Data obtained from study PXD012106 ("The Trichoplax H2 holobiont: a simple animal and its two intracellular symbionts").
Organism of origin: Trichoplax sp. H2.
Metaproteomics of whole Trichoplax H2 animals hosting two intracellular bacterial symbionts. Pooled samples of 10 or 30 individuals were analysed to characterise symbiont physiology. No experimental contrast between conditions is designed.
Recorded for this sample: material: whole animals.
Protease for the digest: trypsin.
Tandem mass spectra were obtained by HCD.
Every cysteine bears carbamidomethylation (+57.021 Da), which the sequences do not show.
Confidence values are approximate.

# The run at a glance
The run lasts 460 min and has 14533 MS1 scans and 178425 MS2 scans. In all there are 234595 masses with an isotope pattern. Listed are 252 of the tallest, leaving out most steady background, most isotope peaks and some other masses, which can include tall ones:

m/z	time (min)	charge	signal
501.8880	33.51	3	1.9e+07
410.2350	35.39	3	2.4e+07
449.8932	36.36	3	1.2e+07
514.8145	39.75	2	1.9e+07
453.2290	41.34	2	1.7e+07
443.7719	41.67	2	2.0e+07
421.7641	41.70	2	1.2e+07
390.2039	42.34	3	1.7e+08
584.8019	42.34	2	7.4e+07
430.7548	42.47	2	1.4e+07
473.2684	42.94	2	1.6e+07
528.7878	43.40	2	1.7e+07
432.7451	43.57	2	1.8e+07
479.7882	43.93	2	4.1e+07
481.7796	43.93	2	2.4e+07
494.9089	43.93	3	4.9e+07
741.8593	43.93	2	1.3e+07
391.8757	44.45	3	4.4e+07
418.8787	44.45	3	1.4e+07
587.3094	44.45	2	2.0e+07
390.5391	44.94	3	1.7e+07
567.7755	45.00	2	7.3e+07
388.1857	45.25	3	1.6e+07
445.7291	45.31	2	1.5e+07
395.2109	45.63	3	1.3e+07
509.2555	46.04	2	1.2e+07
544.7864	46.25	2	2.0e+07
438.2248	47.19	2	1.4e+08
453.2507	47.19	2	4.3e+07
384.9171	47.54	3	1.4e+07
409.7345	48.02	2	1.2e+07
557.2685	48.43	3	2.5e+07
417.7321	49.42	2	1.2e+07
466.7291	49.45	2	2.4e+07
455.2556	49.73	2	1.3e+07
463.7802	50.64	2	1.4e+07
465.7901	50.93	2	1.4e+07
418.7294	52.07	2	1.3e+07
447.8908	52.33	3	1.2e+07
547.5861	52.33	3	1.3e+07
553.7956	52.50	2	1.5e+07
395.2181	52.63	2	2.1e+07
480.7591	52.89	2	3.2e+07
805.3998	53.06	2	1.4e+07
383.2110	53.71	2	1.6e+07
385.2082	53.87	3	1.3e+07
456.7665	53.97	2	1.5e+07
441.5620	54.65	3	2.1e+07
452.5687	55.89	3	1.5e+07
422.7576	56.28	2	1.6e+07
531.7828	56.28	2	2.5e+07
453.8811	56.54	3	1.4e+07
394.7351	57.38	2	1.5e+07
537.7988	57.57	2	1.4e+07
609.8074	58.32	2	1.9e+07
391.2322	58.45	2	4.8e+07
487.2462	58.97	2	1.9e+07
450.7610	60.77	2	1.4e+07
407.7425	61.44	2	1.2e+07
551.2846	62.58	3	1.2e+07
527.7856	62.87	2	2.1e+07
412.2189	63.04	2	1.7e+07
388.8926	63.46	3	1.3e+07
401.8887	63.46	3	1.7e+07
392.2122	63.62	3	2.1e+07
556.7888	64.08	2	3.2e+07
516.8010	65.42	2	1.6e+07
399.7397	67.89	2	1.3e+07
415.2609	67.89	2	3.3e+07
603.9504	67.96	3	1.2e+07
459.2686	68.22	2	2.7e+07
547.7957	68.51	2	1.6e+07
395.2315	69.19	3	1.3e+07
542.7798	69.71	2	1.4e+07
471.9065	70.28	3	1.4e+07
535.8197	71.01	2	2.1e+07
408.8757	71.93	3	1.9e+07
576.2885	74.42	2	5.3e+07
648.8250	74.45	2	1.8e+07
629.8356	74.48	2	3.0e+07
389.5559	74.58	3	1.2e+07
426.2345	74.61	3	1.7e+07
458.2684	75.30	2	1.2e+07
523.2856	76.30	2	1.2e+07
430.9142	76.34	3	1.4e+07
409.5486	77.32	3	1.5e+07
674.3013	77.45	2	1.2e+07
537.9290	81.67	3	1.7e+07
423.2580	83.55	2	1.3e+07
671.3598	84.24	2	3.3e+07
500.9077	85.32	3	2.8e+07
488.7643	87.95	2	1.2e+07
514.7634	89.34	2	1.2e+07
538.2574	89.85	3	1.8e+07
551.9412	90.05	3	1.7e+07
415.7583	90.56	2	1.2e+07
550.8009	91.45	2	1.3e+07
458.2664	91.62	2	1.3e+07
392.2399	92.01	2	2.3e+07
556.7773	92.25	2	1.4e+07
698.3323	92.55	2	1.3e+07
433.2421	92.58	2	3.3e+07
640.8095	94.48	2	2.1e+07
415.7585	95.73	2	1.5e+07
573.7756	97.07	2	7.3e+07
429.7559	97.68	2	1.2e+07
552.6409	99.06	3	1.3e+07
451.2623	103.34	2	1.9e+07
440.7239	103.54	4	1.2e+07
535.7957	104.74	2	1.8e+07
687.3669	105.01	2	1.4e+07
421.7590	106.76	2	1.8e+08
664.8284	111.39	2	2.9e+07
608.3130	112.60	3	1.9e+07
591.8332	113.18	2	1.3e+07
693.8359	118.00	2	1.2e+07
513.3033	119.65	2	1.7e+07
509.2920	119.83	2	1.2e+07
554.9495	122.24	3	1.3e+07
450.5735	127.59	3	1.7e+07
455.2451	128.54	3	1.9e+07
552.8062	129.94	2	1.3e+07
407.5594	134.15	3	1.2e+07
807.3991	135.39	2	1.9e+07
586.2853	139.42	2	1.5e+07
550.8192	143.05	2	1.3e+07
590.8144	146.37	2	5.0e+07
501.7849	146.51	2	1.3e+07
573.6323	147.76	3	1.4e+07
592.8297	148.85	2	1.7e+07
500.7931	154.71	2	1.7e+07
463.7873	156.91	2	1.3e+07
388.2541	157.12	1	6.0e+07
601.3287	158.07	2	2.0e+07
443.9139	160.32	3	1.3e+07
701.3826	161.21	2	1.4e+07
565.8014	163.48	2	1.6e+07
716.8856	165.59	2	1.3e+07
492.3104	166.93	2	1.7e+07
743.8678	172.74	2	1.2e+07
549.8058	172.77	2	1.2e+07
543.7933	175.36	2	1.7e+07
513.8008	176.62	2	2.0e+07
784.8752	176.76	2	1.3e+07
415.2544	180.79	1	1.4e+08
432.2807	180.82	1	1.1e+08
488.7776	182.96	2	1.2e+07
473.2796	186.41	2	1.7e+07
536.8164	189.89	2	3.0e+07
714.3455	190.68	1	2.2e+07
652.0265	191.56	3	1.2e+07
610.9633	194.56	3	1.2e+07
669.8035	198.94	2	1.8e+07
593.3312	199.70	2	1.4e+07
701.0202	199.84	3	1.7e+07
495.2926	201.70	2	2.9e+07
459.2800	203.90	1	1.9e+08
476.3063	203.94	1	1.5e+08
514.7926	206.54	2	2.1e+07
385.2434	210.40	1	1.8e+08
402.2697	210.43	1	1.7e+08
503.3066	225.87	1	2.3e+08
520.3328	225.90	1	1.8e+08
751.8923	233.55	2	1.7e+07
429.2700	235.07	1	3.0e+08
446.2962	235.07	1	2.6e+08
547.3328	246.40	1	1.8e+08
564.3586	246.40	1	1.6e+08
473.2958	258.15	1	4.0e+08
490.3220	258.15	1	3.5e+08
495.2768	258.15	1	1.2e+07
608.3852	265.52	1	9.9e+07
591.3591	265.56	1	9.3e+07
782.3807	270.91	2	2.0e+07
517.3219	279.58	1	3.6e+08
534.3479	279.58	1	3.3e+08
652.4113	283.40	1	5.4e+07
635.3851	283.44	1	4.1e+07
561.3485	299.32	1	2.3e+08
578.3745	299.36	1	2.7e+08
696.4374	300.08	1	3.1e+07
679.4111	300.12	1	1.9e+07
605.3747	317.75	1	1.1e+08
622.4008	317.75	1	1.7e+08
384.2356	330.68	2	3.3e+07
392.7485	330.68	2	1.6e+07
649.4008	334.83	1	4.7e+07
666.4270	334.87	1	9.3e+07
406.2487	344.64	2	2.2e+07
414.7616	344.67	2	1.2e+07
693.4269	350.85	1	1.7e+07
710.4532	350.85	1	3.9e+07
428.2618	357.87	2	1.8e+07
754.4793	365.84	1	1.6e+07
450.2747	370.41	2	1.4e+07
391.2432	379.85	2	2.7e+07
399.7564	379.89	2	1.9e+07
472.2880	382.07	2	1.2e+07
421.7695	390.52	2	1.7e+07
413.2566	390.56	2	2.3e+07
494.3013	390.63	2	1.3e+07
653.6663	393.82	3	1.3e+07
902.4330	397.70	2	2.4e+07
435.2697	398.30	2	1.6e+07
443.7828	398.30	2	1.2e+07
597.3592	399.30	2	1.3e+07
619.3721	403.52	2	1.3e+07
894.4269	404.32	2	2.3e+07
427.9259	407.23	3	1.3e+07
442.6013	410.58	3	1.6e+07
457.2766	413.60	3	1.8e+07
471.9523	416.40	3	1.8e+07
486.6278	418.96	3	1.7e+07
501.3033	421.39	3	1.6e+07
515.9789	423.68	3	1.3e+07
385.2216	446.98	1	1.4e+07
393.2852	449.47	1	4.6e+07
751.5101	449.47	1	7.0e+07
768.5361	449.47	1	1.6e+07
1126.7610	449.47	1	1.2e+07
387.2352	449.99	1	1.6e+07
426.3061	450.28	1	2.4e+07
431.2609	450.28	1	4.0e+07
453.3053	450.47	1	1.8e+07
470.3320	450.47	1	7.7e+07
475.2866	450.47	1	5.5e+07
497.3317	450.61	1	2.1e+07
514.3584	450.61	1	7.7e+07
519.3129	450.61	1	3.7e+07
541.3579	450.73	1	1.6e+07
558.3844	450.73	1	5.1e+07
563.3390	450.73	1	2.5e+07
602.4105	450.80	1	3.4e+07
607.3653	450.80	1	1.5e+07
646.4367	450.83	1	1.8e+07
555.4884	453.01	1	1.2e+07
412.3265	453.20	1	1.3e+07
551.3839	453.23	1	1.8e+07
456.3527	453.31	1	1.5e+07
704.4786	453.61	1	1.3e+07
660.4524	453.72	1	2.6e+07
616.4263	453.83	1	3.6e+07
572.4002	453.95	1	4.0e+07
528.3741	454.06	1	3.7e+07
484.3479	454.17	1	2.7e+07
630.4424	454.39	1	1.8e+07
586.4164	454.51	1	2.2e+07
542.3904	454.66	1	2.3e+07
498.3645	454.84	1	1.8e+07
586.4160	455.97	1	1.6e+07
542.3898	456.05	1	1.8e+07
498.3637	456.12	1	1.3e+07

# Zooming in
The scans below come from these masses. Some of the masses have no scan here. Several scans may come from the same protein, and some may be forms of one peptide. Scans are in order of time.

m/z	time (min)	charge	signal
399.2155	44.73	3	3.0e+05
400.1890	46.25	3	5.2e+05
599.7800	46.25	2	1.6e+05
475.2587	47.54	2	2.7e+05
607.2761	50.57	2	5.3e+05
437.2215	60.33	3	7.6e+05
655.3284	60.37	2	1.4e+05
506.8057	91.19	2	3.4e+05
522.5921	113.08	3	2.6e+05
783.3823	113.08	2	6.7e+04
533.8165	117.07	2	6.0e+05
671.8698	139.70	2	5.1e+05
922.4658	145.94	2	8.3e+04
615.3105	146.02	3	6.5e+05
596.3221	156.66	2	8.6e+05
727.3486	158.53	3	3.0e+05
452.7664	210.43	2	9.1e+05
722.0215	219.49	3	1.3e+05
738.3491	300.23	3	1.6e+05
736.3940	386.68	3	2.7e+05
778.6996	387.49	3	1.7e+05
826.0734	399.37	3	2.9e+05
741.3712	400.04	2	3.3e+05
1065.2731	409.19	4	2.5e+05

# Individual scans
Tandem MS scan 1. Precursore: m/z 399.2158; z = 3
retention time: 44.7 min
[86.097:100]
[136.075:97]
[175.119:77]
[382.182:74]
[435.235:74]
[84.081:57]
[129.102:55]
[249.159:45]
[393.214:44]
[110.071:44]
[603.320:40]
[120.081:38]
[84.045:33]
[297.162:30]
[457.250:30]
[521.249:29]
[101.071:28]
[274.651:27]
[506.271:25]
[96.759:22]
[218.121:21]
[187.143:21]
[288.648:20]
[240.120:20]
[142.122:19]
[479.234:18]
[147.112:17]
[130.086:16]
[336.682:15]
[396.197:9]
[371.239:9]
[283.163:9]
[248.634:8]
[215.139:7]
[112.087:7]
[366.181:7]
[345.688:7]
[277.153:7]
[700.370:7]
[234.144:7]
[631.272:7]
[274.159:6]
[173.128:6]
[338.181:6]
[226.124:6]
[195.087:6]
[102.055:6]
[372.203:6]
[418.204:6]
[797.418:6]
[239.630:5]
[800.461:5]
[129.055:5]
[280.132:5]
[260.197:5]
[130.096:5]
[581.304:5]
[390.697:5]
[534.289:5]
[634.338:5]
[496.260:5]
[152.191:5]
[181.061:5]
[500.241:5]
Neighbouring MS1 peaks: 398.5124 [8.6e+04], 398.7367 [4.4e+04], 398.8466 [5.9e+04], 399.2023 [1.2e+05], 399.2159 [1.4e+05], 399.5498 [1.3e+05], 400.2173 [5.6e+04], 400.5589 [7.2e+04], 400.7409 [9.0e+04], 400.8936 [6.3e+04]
Potential peptides: {"QNRPPPAPYR": "99%"}
Annotated peaks: Y immonium 136.08, y1+ 175.12, b3-NH3+ 382.18, y3+ 435.24, prec-H2O+++ 393.21, y5+ 603.32, Q-NH3 immonium 84.05, b5++ 297.16, a1+ 101.07, y4+ 506.27, y3++ 218.12, b5-NH3++ 288.65, b4-NH3++ 240.12, b4-NH3+ 479.23, b6-H2O++ 336.68, b4++ 248.63, R-NH3 immonium 112.09, b6++ 345.69, y6+ 700.37, y2+ 338.18, b7-H2O++ 372.20, y3-NH3+ 418.20, y7+ 797.42, b4-H2O++ 239.63, y9++ 534.29, b4+ 496.26

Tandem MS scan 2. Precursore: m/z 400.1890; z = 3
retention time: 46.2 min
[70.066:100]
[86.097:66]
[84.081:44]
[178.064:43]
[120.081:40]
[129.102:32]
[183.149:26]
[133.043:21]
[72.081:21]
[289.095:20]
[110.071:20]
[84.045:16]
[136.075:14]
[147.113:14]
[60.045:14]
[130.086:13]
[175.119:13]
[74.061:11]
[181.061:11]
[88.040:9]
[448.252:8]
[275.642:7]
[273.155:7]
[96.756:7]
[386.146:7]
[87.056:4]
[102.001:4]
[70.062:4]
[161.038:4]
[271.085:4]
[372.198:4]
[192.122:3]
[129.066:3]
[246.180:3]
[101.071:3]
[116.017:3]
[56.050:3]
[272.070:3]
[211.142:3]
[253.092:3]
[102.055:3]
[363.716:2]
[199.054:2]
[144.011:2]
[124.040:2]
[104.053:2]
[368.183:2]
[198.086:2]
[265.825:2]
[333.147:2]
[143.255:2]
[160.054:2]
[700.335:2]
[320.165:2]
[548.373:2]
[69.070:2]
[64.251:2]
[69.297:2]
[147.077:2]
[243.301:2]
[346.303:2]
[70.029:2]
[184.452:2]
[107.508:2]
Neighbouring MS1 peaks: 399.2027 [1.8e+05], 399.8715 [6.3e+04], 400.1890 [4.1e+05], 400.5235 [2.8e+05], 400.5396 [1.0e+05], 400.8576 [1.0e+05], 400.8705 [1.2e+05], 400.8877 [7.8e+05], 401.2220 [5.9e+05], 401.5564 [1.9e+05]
Potential peptides: {"CQPLSDDHVK": "99%"}
Annotated peaks: P immonium 70.07, L/I immonium 86.10, K-NH3 immonium 84.08, y1-H2O+ 129.10, int PL-CO 183.15, a1+ 133.04, V immonium 72.08, b2+ 289.10, H immonium 110.07, Q-NH3 immonium 84.05, y1+ 147.11, S immonium 60.05, y1-NH3+ 130.09, y1++ 74.06, D immonium 88.04, b3+ 386.15, b2-H2O+ 271.09, y3++ 192.12, y2+ 246.18, Q immonium 101.07, b2-NH3+ 272.07, int PL 211.14, int DH 253.09, y6+ 700.34

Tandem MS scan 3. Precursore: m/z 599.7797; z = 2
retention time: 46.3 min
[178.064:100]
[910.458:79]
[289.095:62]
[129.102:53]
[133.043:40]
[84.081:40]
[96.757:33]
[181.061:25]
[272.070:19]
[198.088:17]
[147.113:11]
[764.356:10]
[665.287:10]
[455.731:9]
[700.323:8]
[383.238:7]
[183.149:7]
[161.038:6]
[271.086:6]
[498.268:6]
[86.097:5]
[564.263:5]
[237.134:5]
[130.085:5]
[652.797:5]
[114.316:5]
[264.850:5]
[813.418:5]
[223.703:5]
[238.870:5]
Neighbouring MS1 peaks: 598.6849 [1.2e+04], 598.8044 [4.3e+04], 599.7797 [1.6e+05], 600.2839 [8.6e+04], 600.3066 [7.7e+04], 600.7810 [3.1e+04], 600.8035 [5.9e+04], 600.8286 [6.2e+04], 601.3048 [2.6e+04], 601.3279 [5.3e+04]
Same neutral mass as scan 2, in a different charge state and at about the same time. Recurring here: scan 2's b2+, y1+ and y6+.
Potential peptides: {"CQPLSDDHVK": "99%"}
Annotated peaks: y8+ 910.46, b2+ 289.10, y1-H2O+ 129.10, a1+ 133.04, K-NH3 immonium 84.08, b2-NH3+ 272.07, y1+ 147.11, int PLSDDH 665.29, y8++ 455.73, y6+ 700.32, y3+ 383.24, b2-H2O+ 271.09, y4+ 498.27, L/I immonium 86.10, int HV 237.13, y1-NH3+ 130.09, y7+ 813.42

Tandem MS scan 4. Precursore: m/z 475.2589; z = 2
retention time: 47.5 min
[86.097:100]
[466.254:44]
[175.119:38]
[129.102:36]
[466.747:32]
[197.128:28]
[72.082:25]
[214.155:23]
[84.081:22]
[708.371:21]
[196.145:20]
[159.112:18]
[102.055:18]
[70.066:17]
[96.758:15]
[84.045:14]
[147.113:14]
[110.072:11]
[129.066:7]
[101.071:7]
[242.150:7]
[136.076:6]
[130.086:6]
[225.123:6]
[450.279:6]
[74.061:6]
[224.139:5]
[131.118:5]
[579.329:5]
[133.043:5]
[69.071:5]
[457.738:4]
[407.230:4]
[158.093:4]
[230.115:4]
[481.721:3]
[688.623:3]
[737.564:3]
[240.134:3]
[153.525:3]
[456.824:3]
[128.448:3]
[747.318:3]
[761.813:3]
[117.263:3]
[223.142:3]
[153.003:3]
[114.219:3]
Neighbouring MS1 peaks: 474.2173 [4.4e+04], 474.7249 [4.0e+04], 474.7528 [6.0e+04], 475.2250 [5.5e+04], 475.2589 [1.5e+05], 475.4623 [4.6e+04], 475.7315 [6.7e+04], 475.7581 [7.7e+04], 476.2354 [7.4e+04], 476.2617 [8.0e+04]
Potential peptides: {"QIEEFKR": "90%"}
Annotated peaks: L/I immonium 86.10, prec-H2O++ 466.25, y1+ 175.12, prec-NH3++ 466.75, a2+ 214.16, K-NH3 immonium 84.08, y5+ 708.37, E immonium 102.06, E-H2O immonium 84.05, a1+ 101.07, b2+ 242.15, b2-NH3+ 225.12, y3+ 450.28, b2-H2O+ 224.14, y4+ 579.33, y1-NH3+ 158.09

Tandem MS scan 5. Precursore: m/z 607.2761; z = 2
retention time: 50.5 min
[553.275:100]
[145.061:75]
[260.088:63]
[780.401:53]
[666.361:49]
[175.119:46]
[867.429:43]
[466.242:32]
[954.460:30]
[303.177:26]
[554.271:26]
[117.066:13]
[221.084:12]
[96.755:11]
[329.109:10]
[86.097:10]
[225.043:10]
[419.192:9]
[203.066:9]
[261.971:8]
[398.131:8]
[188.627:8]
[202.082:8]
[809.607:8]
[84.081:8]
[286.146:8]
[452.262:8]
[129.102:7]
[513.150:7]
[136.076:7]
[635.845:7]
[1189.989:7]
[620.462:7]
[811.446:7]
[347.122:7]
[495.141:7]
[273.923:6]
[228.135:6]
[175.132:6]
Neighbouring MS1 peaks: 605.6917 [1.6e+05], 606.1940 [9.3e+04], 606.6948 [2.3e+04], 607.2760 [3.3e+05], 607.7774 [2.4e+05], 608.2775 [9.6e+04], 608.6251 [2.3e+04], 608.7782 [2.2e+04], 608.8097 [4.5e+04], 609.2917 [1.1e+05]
Potential peptides: {"SGDSSNLSYQR": "99%"}
Annotated peaks: y4+ 553.28, b2+ 145.06, b3+ 260.09, y6+ 780.40, y5+ 666.36, y1+ 175.12, y7+ 867.43, y3+ 466.24, y8+ 954.46, y2+ 303.18, a2+ 117.07, b4-H2O+ 329.11, L/I immonium 86.10, int DS 203.07, int SN 202.08, Y immonium 136.08, b4+ 347.12, int NL 228.14

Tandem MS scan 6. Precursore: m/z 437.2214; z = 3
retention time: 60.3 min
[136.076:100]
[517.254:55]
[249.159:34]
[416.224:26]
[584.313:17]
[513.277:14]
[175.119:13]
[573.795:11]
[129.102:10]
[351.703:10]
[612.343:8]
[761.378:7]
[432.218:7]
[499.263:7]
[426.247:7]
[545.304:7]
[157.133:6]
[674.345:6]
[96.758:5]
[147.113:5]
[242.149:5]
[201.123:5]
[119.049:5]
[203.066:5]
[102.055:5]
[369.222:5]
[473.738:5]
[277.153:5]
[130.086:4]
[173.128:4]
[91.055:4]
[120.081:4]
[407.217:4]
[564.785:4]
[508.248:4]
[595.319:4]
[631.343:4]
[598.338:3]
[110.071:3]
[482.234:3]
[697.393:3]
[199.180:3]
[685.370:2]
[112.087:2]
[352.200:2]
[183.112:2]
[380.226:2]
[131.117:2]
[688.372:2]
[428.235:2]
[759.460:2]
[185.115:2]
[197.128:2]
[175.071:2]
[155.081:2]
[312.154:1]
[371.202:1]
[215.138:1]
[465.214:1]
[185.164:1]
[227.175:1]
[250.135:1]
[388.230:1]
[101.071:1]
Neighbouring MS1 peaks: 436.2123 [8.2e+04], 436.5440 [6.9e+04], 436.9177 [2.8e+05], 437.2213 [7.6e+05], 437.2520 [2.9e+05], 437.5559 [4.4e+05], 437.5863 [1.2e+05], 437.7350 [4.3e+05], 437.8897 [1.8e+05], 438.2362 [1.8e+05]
Potential peptides: {"YLSDESGLNRR": "95%"}
Annotated peaks: Y immonium 136.08, y9++ 517.25, a2+ 249.16, y7++ 416.22, y1+ 175.12, y10++ 573.80, y6++ 351.70, int LS 201.12, int SD 203.07, E immonium 102.06, y8++ 473.74, b2+ 277.15, int LS-CO 173.13, y7-H2O++ 407.22, y10-H2O++ 564.79, y9-H2O++ 508.25, y5-NH3+ 598.34, y6-NH3+ 685.37, R-NH3 immonium 112.09, int LS-H2O 183.11, y3-NH3+ 428.24, int SD-CO 175.07

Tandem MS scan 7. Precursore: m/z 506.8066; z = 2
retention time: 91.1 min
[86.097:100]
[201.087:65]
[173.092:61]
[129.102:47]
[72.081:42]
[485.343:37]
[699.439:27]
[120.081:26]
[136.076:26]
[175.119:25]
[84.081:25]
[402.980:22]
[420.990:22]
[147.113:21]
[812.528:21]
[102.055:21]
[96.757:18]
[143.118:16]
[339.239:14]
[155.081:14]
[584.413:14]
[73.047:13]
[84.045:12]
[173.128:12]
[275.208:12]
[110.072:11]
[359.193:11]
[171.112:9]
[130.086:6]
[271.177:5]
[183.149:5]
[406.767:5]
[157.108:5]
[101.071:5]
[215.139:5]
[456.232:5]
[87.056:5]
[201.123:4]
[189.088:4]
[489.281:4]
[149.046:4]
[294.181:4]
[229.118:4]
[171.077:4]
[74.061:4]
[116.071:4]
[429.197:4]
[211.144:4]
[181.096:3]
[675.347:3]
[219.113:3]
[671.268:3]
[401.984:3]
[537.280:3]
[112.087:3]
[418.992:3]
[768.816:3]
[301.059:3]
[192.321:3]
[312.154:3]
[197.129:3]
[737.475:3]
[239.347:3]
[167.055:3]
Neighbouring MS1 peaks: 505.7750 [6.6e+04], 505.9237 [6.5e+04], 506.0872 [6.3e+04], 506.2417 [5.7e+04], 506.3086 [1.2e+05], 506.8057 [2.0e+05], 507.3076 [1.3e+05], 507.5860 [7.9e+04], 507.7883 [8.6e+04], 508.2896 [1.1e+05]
Potential peptides: {"AEIDVPIKK": "99%"}
Annotated peaks: L/I immonium 86.10, b2+ 201.09, a2+ 173.09, y1-H2O+ 129.10, V immonium 72.08, y4+ 485.34, y6+ 699.44, K-NH3 immonium 84.08, y1+ 147.11, y7+ 812.53, E immonium 102.06, int PIK 339.24, y5+ 584.41, E-H2O immonium 84.05, y2+ 275.21, y1-NH3+ 130.09, int PI-CO 183.15, y7++ 406.77, int ID-CO 201.12, int ID 229.12, b4+ 429.20, int PI 211.14, int DVP 312.15, int VP 197.13

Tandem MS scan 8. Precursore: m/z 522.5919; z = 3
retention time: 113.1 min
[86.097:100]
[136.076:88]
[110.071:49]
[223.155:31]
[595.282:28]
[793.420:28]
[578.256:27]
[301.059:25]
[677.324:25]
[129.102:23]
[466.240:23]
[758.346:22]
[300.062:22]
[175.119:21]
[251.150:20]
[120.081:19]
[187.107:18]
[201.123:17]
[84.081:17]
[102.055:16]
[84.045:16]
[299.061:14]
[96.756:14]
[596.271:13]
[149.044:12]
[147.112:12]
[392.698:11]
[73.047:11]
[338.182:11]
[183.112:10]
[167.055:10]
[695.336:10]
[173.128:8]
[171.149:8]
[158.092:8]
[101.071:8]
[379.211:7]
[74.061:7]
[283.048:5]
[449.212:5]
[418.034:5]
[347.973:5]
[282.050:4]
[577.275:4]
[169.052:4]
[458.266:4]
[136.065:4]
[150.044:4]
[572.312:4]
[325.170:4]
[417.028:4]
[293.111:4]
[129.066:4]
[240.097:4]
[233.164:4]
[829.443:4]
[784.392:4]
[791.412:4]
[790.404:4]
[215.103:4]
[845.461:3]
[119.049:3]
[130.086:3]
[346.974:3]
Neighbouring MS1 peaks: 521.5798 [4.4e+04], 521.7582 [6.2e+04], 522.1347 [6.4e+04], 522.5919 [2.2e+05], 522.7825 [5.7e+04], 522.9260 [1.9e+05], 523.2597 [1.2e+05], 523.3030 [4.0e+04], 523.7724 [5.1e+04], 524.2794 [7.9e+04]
Potential peptides: {"EVTHEVLYEQYR": "99%"}
Annotated peaks: L/I immonium 86.10, Y immonium 136.08, H immonium 110.07, y4+ 595.28, b5-H2O+ 578.26, b6-H2O+ 677.32, y3+ 466.24, y5+ 758.35, y1+ 175.12, a2+ 201.12, a1+ 102.06, E-H2O immonium 84.05, b5+ 596.27, y2+ 338.18, b6+ 695.34, y1-NH3+ 158.09, Q immonium 101.07, T immonium 74.06, b4-H2O+ 449.21, y4-H2O+ 577.28, int YE 293.11, b7-H2O+ 13C 791.41, b7-H2O+ 790.40

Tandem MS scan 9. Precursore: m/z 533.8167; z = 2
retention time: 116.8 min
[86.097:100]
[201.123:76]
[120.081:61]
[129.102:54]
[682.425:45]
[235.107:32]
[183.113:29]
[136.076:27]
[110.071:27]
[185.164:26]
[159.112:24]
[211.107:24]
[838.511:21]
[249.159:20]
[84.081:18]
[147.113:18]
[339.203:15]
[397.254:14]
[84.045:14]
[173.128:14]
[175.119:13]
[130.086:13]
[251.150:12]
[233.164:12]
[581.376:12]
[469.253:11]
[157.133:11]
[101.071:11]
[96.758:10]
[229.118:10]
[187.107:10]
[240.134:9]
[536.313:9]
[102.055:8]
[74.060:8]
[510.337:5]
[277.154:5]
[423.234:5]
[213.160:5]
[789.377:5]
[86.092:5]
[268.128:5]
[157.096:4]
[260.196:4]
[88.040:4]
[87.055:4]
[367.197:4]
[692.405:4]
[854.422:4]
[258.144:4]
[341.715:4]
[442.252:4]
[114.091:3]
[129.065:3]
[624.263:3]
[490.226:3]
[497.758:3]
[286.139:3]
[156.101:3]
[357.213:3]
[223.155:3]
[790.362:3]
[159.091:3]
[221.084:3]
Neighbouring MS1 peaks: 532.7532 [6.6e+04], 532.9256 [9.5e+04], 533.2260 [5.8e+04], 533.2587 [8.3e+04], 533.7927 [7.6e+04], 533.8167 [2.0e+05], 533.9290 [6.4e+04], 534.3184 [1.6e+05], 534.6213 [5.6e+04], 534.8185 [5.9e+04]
Potential peptides: {"EVGVTALHIK": "99%"}
Annotated peaks: L/I immonium 86.10, a2+ 201.12, y1-H2O+ 129.10, y6+ 682.43, H immonium 110.07, b2-H2O+ 211.11, y8+ 838.51, K-NH3 immonium 84.08, y1+ 147.11, y3+ 397.25, E-H2O immonium 84.05, y1-NH3+ 130.09, int LH 251.15, y5+ 581.38, b2+ 229.12, a1+ 102.06, T immonium 74.06, y4+ 510.34, int TALH 423.23, b3-H2O+ 268.13, int VG 157.10, y2+ 260.20, b4-H2O+ 367.20, a3+ 258.14, y6++ 341.72, b3+ 286.14, int VGVT 357.21, int LH-CO 223.16

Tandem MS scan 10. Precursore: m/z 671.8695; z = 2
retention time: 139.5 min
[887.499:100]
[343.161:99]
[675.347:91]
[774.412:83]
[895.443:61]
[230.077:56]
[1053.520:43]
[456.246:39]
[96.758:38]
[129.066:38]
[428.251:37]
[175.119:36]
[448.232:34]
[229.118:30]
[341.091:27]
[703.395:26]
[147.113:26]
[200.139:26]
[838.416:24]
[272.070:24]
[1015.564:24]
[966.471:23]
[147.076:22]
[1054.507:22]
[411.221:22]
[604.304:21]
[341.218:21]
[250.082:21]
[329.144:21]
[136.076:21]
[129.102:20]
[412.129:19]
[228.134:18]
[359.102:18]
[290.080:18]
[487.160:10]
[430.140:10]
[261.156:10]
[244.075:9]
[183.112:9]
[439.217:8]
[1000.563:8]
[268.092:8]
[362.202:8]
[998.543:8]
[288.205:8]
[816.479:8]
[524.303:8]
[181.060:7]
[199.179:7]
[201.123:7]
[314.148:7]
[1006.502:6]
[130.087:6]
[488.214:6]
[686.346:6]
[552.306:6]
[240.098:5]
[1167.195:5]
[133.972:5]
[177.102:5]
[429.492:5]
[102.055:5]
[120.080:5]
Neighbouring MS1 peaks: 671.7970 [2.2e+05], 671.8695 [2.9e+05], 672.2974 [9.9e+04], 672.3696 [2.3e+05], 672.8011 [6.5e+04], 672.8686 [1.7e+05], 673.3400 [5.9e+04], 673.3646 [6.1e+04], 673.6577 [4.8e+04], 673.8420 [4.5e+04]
Potential peptides: {"LDNLLVANQTNK": "99%"}
Annotated peaks: y8+ 887.50, b3+ 343.16, y6+ 675.35, y7+ 774.41, b4+ 456.25, a4+ 428.25, b2+ 229.12, y1+ 147.11, y5+ 604.30, int NLL 341.22, y1-H2O+ 129.10, y2+ 261.16, b4-NH3+ 439.22, y3+ 362.20, a2+ 201.12, int ANQ 314.15, y1-NH3+ 130.09, b5-NH3+ 552.31

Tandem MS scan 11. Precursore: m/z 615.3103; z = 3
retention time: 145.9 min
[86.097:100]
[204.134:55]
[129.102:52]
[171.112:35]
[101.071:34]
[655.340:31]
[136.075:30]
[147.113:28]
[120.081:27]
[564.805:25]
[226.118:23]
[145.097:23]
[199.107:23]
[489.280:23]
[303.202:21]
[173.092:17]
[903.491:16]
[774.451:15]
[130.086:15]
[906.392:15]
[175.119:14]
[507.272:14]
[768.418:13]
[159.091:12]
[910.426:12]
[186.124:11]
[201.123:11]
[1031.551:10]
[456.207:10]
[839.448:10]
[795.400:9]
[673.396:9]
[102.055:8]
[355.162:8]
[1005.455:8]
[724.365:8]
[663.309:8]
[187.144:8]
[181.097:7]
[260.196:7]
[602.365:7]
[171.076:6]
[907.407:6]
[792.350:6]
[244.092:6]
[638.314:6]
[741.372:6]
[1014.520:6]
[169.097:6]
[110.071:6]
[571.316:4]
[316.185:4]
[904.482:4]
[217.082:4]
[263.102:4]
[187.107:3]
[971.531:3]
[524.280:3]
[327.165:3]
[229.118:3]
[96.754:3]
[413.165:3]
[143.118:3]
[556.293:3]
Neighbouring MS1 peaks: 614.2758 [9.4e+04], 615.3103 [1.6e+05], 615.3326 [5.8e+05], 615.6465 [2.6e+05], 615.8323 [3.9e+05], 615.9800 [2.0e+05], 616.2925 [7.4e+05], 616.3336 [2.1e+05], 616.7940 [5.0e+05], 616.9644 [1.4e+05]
Potential peptides: {"DLKPSNIAVNENCELK": "99%"}
Annotated peaks: L/I immonium 86.10, y1-H2O+ 129.10, b6+ 655.34, y1+ 147.11, y1-NH3+ 130.09, y7+ 906.39, b7+ 768.42, a2+ 201.12, b8+ 839.45, E immonium 102.06, y8+ 1005.46, y5+ 663.31, y2+ 260.20, y6+ 792.35, b6-NH3+ 638.31, b2+ 229.12

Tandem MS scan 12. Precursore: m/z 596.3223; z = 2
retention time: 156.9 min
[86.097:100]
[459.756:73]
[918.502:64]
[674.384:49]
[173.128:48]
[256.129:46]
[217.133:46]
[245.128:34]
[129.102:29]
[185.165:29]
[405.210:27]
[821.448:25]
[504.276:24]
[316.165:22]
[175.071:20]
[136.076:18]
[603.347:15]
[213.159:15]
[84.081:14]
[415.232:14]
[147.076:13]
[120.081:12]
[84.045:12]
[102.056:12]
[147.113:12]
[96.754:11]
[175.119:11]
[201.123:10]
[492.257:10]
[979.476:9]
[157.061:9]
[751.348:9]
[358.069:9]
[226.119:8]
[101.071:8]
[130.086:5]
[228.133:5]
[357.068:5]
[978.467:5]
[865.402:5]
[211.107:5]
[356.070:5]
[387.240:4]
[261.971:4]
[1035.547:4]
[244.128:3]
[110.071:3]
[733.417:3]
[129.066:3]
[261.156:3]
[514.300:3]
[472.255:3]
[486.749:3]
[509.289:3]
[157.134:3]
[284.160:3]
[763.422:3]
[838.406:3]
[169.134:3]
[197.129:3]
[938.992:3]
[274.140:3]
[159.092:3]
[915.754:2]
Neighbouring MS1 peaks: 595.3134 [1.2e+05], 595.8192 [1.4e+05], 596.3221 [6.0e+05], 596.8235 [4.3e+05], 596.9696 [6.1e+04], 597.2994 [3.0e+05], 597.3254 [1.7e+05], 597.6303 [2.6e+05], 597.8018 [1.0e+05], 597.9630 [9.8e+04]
Potential peptides: {"SSVPFAVVGSNK": "99%"}
Annotated peaks: y9++ 459.76, y9+ 918.50, y7+ 674.38, b3-H2O+ 256.13, int PF-CO 217.13, int PF 245.13, y1-H2O+ 129.10, y4+ 405.21, y8+ 821.45, y5+ 504.28, int PFA 316.17, b2+ 175.07, y6+ 603.35, K-NH3 immonium 84.08, int VPFA 415.23, a2+ 147.08, F immonium 120.08, y1+ 147.11, b2-H2O+ 157.06, y1-NH3+ 130.09, y2-NH3+ 244.13, y2+ 261.16, int PFAVV 514.30, y10++ 509.29, int SVP 284.16, int VP-CO 169.13, int VP 197.13, b3+ 274.14

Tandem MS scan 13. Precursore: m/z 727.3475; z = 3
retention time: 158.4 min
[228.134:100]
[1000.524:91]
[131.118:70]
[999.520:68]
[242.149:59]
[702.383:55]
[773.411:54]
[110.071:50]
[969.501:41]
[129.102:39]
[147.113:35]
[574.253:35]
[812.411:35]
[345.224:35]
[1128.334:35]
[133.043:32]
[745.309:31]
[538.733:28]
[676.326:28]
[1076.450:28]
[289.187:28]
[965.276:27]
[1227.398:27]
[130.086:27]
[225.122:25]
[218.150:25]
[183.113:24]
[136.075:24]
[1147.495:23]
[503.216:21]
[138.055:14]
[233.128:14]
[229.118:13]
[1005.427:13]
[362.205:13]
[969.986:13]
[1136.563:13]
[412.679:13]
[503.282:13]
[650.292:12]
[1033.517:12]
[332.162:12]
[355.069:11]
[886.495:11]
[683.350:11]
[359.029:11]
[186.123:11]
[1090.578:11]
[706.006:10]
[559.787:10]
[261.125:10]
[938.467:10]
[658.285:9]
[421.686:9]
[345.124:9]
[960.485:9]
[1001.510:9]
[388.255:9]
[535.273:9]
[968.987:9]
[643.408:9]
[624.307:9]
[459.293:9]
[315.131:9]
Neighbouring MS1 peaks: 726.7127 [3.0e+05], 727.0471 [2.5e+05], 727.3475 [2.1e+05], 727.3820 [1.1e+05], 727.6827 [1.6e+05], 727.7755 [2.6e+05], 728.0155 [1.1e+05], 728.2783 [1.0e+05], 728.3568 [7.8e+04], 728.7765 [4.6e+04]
Potential peptides: {"ADRDEASPYAAM[+15.9949]LAAQDVAAK": "99%"}
Annotated peaks: int VAA 242.15, y7+ 702.38, y8+ 773.41, y1-H2O+ 129.10, y1+ 147.11, b11++ 574.25, b7+ 745.31, b10++ 538.73, b10+ 1076.45, y3+ 289.19, y1-NH3+ 130.09, y2+ 218.15, Y immonium 136.08, b11+ 1147.50, b9++ 503.22, b9+ 1005.43, b8-H2O++ 412.68, y5+ 503.28, y10+ 1033.52, int PYA 332.16, y9+ 886.50, b6+ 658.29, b8++ 421.69, y4+ 388.26, int AQD 315.13

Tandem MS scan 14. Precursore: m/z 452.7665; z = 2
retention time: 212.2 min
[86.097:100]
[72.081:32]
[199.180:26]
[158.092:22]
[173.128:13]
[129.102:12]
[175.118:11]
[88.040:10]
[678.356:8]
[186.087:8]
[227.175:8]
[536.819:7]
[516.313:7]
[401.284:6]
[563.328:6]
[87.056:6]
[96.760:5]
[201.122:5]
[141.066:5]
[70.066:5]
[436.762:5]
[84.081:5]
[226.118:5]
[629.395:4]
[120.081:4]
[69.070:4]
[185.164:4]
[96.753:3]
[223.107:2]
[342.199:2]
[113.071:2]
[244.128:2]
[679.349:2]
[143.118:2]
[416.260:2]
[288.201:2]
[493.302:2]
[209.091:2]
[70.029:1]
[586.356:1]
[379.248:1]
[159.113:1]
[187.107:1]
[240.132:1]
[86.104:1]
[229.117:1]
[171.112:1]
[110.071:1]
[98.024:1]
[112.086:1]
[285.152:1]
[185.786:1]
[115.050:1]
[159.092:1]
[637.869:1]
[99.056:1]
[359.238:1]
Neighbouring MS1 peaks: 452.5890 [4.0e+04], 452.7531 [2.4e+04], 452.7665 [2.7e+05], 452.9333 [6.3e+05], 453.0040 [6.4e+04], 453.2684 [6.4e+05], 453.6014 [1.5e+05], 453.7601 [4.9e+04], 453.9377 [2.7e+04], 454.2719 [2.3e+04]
Potential peptides: {"ILDFGLAR": "98%"}
Annotated peaks: L/I immonium 86.10, a2+ 199.18, y1-NH3+ 158.09, y1+ 175.12, D immonium 88.04, y6+ 678.36, b2+ 227.18, y5+ 563.33, int LD-CO 201.12, F immonium 120.08, b3+ 342.20, int GL-CO 143.12, y4+ 416.26, int LD 229.12, int GL 171.11, R-NH3 immonium 112.09, y3+ 359.24

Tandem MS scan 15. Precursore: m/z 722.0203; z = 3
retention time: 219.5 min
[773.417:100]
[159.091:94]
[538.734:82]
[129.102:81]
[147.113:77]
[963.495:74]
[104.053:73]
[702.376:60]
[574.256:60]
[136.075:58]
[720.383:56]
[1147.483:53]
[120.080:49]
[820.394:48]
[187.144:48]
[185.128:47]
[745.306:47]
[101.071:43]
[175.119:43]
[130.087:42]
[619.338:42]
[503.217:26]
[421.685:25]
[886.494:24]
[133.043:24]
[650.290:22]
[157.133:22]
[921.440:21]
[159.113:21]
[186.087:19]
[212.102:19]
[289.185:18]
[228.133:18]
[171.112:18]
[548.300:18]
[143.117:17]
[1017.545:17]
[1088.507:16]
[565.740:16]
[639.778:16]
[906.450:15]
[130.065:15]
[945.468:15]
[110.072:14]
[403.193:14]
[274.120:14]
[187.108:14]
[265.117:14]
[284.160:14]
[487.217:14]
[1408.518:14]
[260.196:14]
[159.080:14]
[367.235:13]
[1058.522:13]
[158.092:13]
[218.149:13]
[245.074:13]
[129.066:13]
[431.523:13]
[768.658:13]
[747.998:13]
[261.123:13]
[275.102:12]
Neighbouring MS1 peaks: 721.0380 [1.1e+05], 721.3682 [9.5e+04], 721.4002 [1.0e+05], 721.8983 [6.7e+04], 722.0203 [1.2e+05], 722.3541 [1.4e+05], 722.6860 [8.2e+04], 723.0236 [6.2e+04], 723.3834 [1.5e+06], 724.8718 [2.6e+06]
Relative to scan 13, the neutral mass is about 15.98 Da lighter. The peaks in common include that scan's b11+, b11++, y1+, y2+, y3+, y7+, y8+ and y9+. Moved by the same mass: that scan's y10+ to 1017.55.
Potential peptides: {"ADRDEASPYAAMLAAQDVAAK": "90%"}
Annotated peaks: y8+ 773.42, b10++ 538.73, y1-H2O+ 129.10, y1+ 147.11, M immonium 104.05, y7+ 702.38, b11++ 574.26, Y immonium 136.08, b11+ 1147.48, int LA 185.13, b7+ 745.31, Q immonium 101.07, y1-NH3+ 130.09, b9++ 503.22, b8++ 421.69, y9+ 886.49, int LA-CO 157.13, y3+ 289.19, int VA 171.11, int VA-CO 143.12, y10+ 1017.55, b11-NH3++ 565.74, b12++ 639.78, int PYAA 403.19, int AAM 274.12, y2+ 218.15, int DE 245.07, int PY 261.12

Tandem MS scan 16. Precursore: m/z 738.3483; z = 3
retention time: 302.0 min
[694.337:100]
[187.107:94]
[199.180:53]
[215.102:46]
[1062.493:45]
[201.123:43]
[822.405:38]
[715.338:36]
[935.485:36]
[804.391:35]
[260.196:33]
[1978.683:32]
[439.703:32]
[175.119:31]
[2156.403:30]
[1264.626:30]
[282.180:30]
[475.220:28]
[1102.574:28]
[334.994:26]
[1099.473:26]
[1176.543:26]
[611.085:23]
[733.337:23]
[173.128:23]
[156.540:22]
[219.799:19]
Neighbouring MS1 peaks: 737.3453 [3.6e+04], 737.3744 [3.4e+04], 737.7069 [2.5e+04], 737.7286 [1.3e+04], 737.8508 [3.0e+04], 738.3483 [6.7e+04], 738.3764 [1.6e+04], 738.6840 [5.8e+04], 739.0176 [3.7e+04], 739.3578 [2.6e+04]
Potential peptides: no peptide assigned

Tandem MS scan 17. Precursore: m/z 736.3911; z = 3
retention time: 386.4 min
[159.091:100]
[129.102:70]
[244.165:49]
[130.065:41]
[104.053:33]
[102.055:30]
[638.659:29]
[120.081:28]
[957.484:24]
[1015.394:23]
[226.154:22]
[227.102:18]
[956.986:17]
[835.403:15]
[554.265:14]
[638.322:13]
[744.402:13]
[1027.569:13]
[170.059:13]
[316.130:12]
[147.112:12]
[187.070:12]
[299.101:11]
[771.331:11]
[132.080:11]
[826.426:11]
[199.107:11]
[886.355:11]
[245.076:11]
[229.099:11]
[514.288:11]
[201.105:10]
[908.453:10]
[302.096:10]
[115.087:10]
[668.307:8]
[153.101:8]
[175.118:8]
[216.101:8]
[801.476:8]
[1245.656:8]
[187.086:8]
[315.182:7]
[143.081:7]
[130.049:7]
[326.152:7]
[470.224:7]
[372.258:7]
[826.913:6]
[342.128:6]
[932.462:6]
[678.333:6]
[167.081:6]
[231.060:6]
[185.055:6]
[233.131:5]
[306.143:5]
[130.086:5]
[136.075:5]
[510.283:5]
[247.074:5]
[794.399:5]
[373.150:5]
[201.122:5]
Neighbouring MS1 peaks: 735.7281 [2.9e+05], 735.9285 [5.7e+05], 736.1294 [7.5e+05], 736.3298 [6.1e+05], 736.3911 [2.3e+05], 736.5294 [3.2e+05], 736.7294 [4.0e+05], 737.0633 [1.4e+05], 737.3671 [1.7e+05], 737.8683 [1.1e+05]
Potential peptides: {"KDFSTVFLGANPEAIDLLEK": "60%"}
Annotated peaks: y1-H2O+ 129.10, E immonium 102.06, F immonium 120.08, b2-NH3+ 227.10, y9+ 1027.57, y1+ 147.11, y9++ 514.29, y7+ 801.48, b6+ 678.33, y1-NH3+ 130.09
Probably mixed in: KPEDWDDEMDGEWEPPMIDNPEFKGEWKPK, 5+, precursor 735.73. Ions: b2+ 226.15, y2+ 244.17, y3+ 372.26, b4+ 470.22, y6+ 744.40, b6+ 771.33, b7+ 886.36, y10+ 1245.66

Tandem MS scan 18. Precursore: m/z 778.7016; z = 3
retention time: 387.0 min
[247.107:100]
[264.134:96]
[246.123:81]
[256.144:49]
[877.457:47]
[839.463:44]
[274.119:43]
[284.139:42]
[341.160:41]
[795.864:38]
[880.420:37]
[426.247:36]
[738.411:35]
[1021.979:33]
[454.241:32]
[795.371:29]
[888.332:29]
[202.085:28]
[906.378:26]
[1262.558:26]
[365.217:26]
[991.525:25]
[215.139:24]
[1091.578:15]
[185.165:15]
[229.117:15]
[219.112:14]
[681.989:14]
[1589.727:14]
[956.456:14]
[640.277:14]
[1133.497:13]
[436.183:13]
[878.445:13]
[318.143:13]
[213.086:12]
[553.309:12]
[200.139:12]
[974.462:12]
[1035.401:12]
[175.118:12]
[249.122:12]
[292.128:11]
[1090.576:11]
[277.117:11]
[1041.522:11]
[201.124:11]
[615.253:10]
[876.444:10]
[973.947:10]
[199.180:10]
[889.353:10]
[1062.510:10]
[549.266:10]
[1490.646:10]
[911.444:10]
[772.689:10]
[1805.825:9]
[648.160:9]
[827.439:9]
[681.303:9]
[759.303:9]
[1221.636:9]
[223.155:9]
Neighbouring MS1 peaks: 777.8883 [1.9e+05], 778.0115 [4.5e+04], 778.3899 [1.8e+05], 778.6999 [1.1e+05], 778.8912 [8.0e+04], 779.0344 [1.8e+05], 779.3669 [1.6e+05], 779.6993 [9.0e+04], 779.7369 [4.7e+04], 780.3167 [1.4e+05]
Potential peptides: {"QYPWGIVEVENLEHCDFAK": "99%"}
Annotated peaks: a2+ 264.13, b2-H2O+ 274.12, int PWG 341.16, y15++ 880.42, y17++ 1021.98, int PWGI 454.24, y13++ 795.37, y7+ 906.38, y10+ 1262.56, y3+ 365.22, y13+ 1589.73, b8-NH3+ 956.46, y5+ 640.28, y9+ 1133.50, int PWGIV 553.31, y2-H2O+ 200.14, b2+ 292.13, y2-NH3+ 201.12, b5-NH3+ 615.25, y7-NH3+ 889.35, y12+ 1490.65, prec-H2O+++ 772.69, y11++ 681.30
Probably mixed in: STFETLVDIICEK, 2+, precursor 777.89. Ions: y3+ 436.18, y4+ 549.27, y7+ 876.44, y9+ 1090.58

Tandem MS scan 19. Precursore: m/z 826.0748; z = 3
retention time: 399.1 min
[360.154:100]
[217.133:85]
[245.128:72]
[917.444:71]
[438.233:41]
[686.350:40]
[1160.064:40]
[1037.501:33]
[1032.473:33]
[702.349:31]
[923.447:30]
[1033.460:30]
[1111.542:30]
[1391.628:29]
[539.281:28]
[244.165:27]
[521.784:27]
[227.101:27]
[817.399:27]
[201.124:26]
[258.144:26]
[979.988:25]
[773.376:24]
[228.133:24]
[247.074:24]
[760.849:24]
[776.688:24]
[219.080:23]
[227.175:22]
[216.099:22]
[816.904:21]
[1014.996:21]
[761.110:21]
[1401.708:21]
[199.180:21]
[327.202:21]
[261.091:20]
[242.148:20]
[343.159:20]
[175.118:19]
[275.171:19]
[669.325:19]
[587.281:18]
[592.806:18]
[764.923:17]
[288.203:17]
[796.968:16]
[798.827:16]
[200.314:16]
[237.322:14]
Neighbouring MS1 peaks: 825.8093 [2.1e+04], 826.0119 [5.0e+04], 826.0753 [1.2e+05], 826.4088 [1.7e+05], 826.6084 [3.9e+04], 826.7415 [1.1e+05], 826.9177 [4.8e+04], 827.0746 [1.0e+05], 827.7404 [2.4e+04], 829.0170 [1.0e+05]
Potential peptides: {"ASPFDLNVIKDMLDSQYTYQK": "99%"}
Annotated peaks: int PFD 360.15, y7+ 917.44, y3+ 438.23, int PFDLNV 686.35, y17++ 1037.50, y8+ 1032.47, y5+ 702.35, y15++ 923.45, y11+ 1391.63, y4+ 539.28, y13++ 13C 817.40, y2-NH3+ 258.14, y16++ 979.99, a3+ 228.13, y13++ 816.90, int LNV 327.20, y5-NH3++ 343.16, y2+ 275.17, int PFDLN 587.28

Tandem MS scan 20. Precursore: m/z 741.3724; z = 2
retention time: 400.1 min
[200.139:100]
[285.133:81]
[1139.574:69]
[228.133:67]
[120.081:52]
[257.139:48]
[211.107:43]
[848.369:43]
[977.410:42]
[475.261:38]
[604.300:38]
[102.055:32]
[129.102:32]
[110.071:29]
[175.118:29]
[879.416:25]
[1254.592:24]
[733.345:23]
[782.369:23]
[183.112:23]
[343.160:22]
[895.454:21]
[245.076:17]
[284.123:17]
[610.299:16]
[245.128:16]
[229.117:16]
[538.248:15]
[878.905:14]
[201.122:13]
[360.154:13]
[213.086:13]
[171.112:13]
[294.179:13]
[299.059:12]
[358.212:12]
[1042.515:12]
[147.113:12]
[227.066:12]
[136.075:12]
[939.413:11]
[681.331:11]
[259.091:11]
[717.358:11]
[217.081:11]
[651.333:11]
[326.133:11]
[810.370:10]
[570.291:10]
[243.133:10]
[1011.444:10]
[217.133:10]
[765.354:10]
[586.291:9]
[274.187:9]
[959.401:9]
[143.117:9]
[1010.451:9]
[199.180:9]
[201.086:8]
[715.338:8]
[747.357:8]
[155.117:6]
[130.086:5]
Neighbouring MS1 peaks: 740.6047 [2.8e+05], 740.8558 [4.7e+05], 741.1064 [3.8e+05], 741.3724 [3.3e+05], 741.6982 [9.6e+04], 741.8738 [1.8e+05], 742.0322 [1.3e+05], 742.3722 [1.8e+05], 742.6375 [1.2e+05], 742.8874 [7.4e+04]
Potential peptides: {"NLDPFLMLDEFK": "99%"}
Annotated peaks: a2+ 200.14, y9+ 1139.57, b2+ 228.13, F immonium 120.08, b2-NH3+ 211.11, E immonium 102.06, y1-H2O+ 129.10, y10+ 1254.59, y6+ 782.37, b3+ 343.16, y7+ 895.45, y4+ 538.25, int DPF 360.15, y2+ 294.18, int PFL 358.21, y8+ 1042.52, y1+ 147.11, int PFLMLD 717.36, y5+ 651.33, b3-NH3+ 326.13, y9++ 570.29, y6-NH3+ 765.35, y1-NH3+ 130.09

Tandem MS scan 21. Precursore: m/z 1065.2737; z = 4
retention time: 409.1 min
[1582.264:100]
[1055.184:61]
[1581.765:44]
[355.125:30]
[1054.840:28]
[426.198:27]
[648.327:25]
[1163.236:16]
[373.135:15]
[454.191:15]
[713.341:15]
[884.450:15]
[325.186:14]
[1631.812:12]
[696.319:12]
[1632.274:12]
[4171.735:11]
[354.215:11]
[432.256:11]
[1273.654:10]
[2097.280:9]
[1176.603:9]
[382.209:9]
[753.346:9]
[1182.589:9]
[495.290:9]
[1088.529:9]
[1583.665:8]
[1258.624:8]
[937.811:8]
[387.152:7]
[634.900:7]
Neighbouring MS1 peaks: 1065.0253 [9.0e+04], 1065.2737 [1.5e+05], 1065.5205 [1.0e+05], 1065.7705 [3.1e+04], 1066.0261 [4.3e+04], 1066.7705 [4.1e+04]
Potential peptides: {"EENVQLGPQVPEGENVFGVAHIFASFNDTFVHVTDLSGR isolated at M+2": "55%"}
Annotated peaks: y29++ 13C 1582.26, y29++ 1581.77, b3-H2O+ 355.13, y29+++ 1054.84, y6+ 648.33, b3+ 373.14, b4-H2O+ 454.19, b6+ 713.34, y8+ 884.45, int PQV 325.19, b6-NH3+ 696.32, y4+ 432.26, int GPQV 382.21, b7-NH3+ 753.35

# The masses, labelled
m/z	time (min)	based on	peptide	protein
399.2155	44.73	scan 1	QNRPPPAPYR	Eukaryotic translation initiation factor 3 subunit H (B3S1H3)
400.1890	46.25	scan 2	CQPLSDDHVK	mitogen-activated protein kinase (B3RUV0)
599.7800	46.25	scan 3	CQPLSDDHVK	mitogen-activated protein kinase (B3RUV0)
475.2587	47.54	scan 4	QIEEFKR	mitogen-activated protein kinase (B3RUV0)
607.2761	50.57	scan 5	SGDSSNLSYQR	Septin (B3S5G8)
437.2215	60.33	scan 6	YLSDESGLNRR	Septin (B3S5G8)
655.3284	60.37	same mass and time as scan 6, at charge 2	YLSDESGLNRR	Septin (B3S5G8)
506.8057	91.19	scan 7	AEIDVPIKK	Eukaryotic translation initiation factor 3 subunit H (B3S1H3)
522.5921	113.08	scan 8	EVTHEVLYEQYR	Septin (B3S5G8)
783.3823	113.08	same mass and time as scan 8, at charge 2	EVTHEVLYEQYR	Septin (B3S5G8)
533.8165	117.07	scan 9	EVGVTALHIK	40S ribosomal protein S14 (B3S4M7)
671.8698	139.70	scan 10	LDNLLVANQTNK	Eukaryotic translation initiation factor 3 subunit H (B3S1H3)
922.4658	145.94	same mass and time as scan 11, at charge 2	DLKPSNIAVNENCELK	mitogen-activated protein kinase (B3RUV0)
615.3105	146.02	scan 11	DLKPSNIAVNENCELK	mitogen-activated protein kinase (B3RUV0)
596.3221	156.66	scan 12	SSVPFAVVGSNK	Septin (B3S5G8)
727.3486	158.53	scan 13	ADRDEASPYAAM[+15.9949]LAAQDVAAK	40S ribosomal protein S14 (B3S4M7)
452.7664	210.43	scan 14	ILDFGLAR	mitogen-activated protein kinase (B3RUV0)
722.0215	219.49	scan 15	ADRDEASPYAAMLAAQDVAAK	40S ribosomal protein S14 (B3S4M7)
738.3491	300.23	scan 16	not assigned	-
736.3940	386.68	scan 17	KDFSTVFLGANPEAIDLLEK (uncertain)	mitogen-activated protein kinase (B3RUV0), if the peptide is right
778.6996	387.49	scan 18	QYPWGIVEVENLEHCDFAK	Septin (B3S5G8)
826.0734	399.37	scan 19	ASPFDLNVIKDMLDSQYTYQK	Eukaryotic translation initiation factor 3 subunit H (B3S1H3)
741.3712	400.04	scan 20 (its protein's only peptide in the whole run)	NLDPFLMLDEFK	Pirin (B3RWH8) (rests on one peptide)
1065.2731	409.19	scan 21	EENVQLGPQVPEGENVFGVAHIFASFNDTFVHVTDLSGR isolated at M+2 (uncertain)	40S ribosomal protein S14 (B3S4M7), if the peptide is right

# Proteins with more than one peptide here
- Scans 1, 7, 10 and 19: 4 peptides of Eukaryotic translation initiation factor 3 subunit H (TRIADDRAFT_37963, B3S1H3, Trichoplax adhaerens). These scans cover residues 4-12, 96-116 and 270-291 of its 318 residues.
- Scans 2, 3, 4, 11 and 14: 4 peptides of mitogen-activated protein kinase (TRIADDRAFT_50163, B3RUV0, Trichoplax adhaerens). These scans cover residues 122-131, 153-176 and 347-353 of its 360 residues. Scan 17 may belong here too.
- Scans 5, 6, 8, 12 and 18: 5 peptides of Septin (TRIADDRAFT_50746, B3S5G8, Trichoplax adhaerens). These scans cover residues 130-140, 234-245, 258-276, 291-302 and 308-318 of its 377 residues.
- Scans 9, 13 and 15: 2 peptides of 40S ribosomal protein S14 (TRIADDRAFT_36348, B3S4M7, Trichoplax adhaerens). These scans cover residues 64-84 and 87-96 of its 151 residues. Scan 21 may belong here too.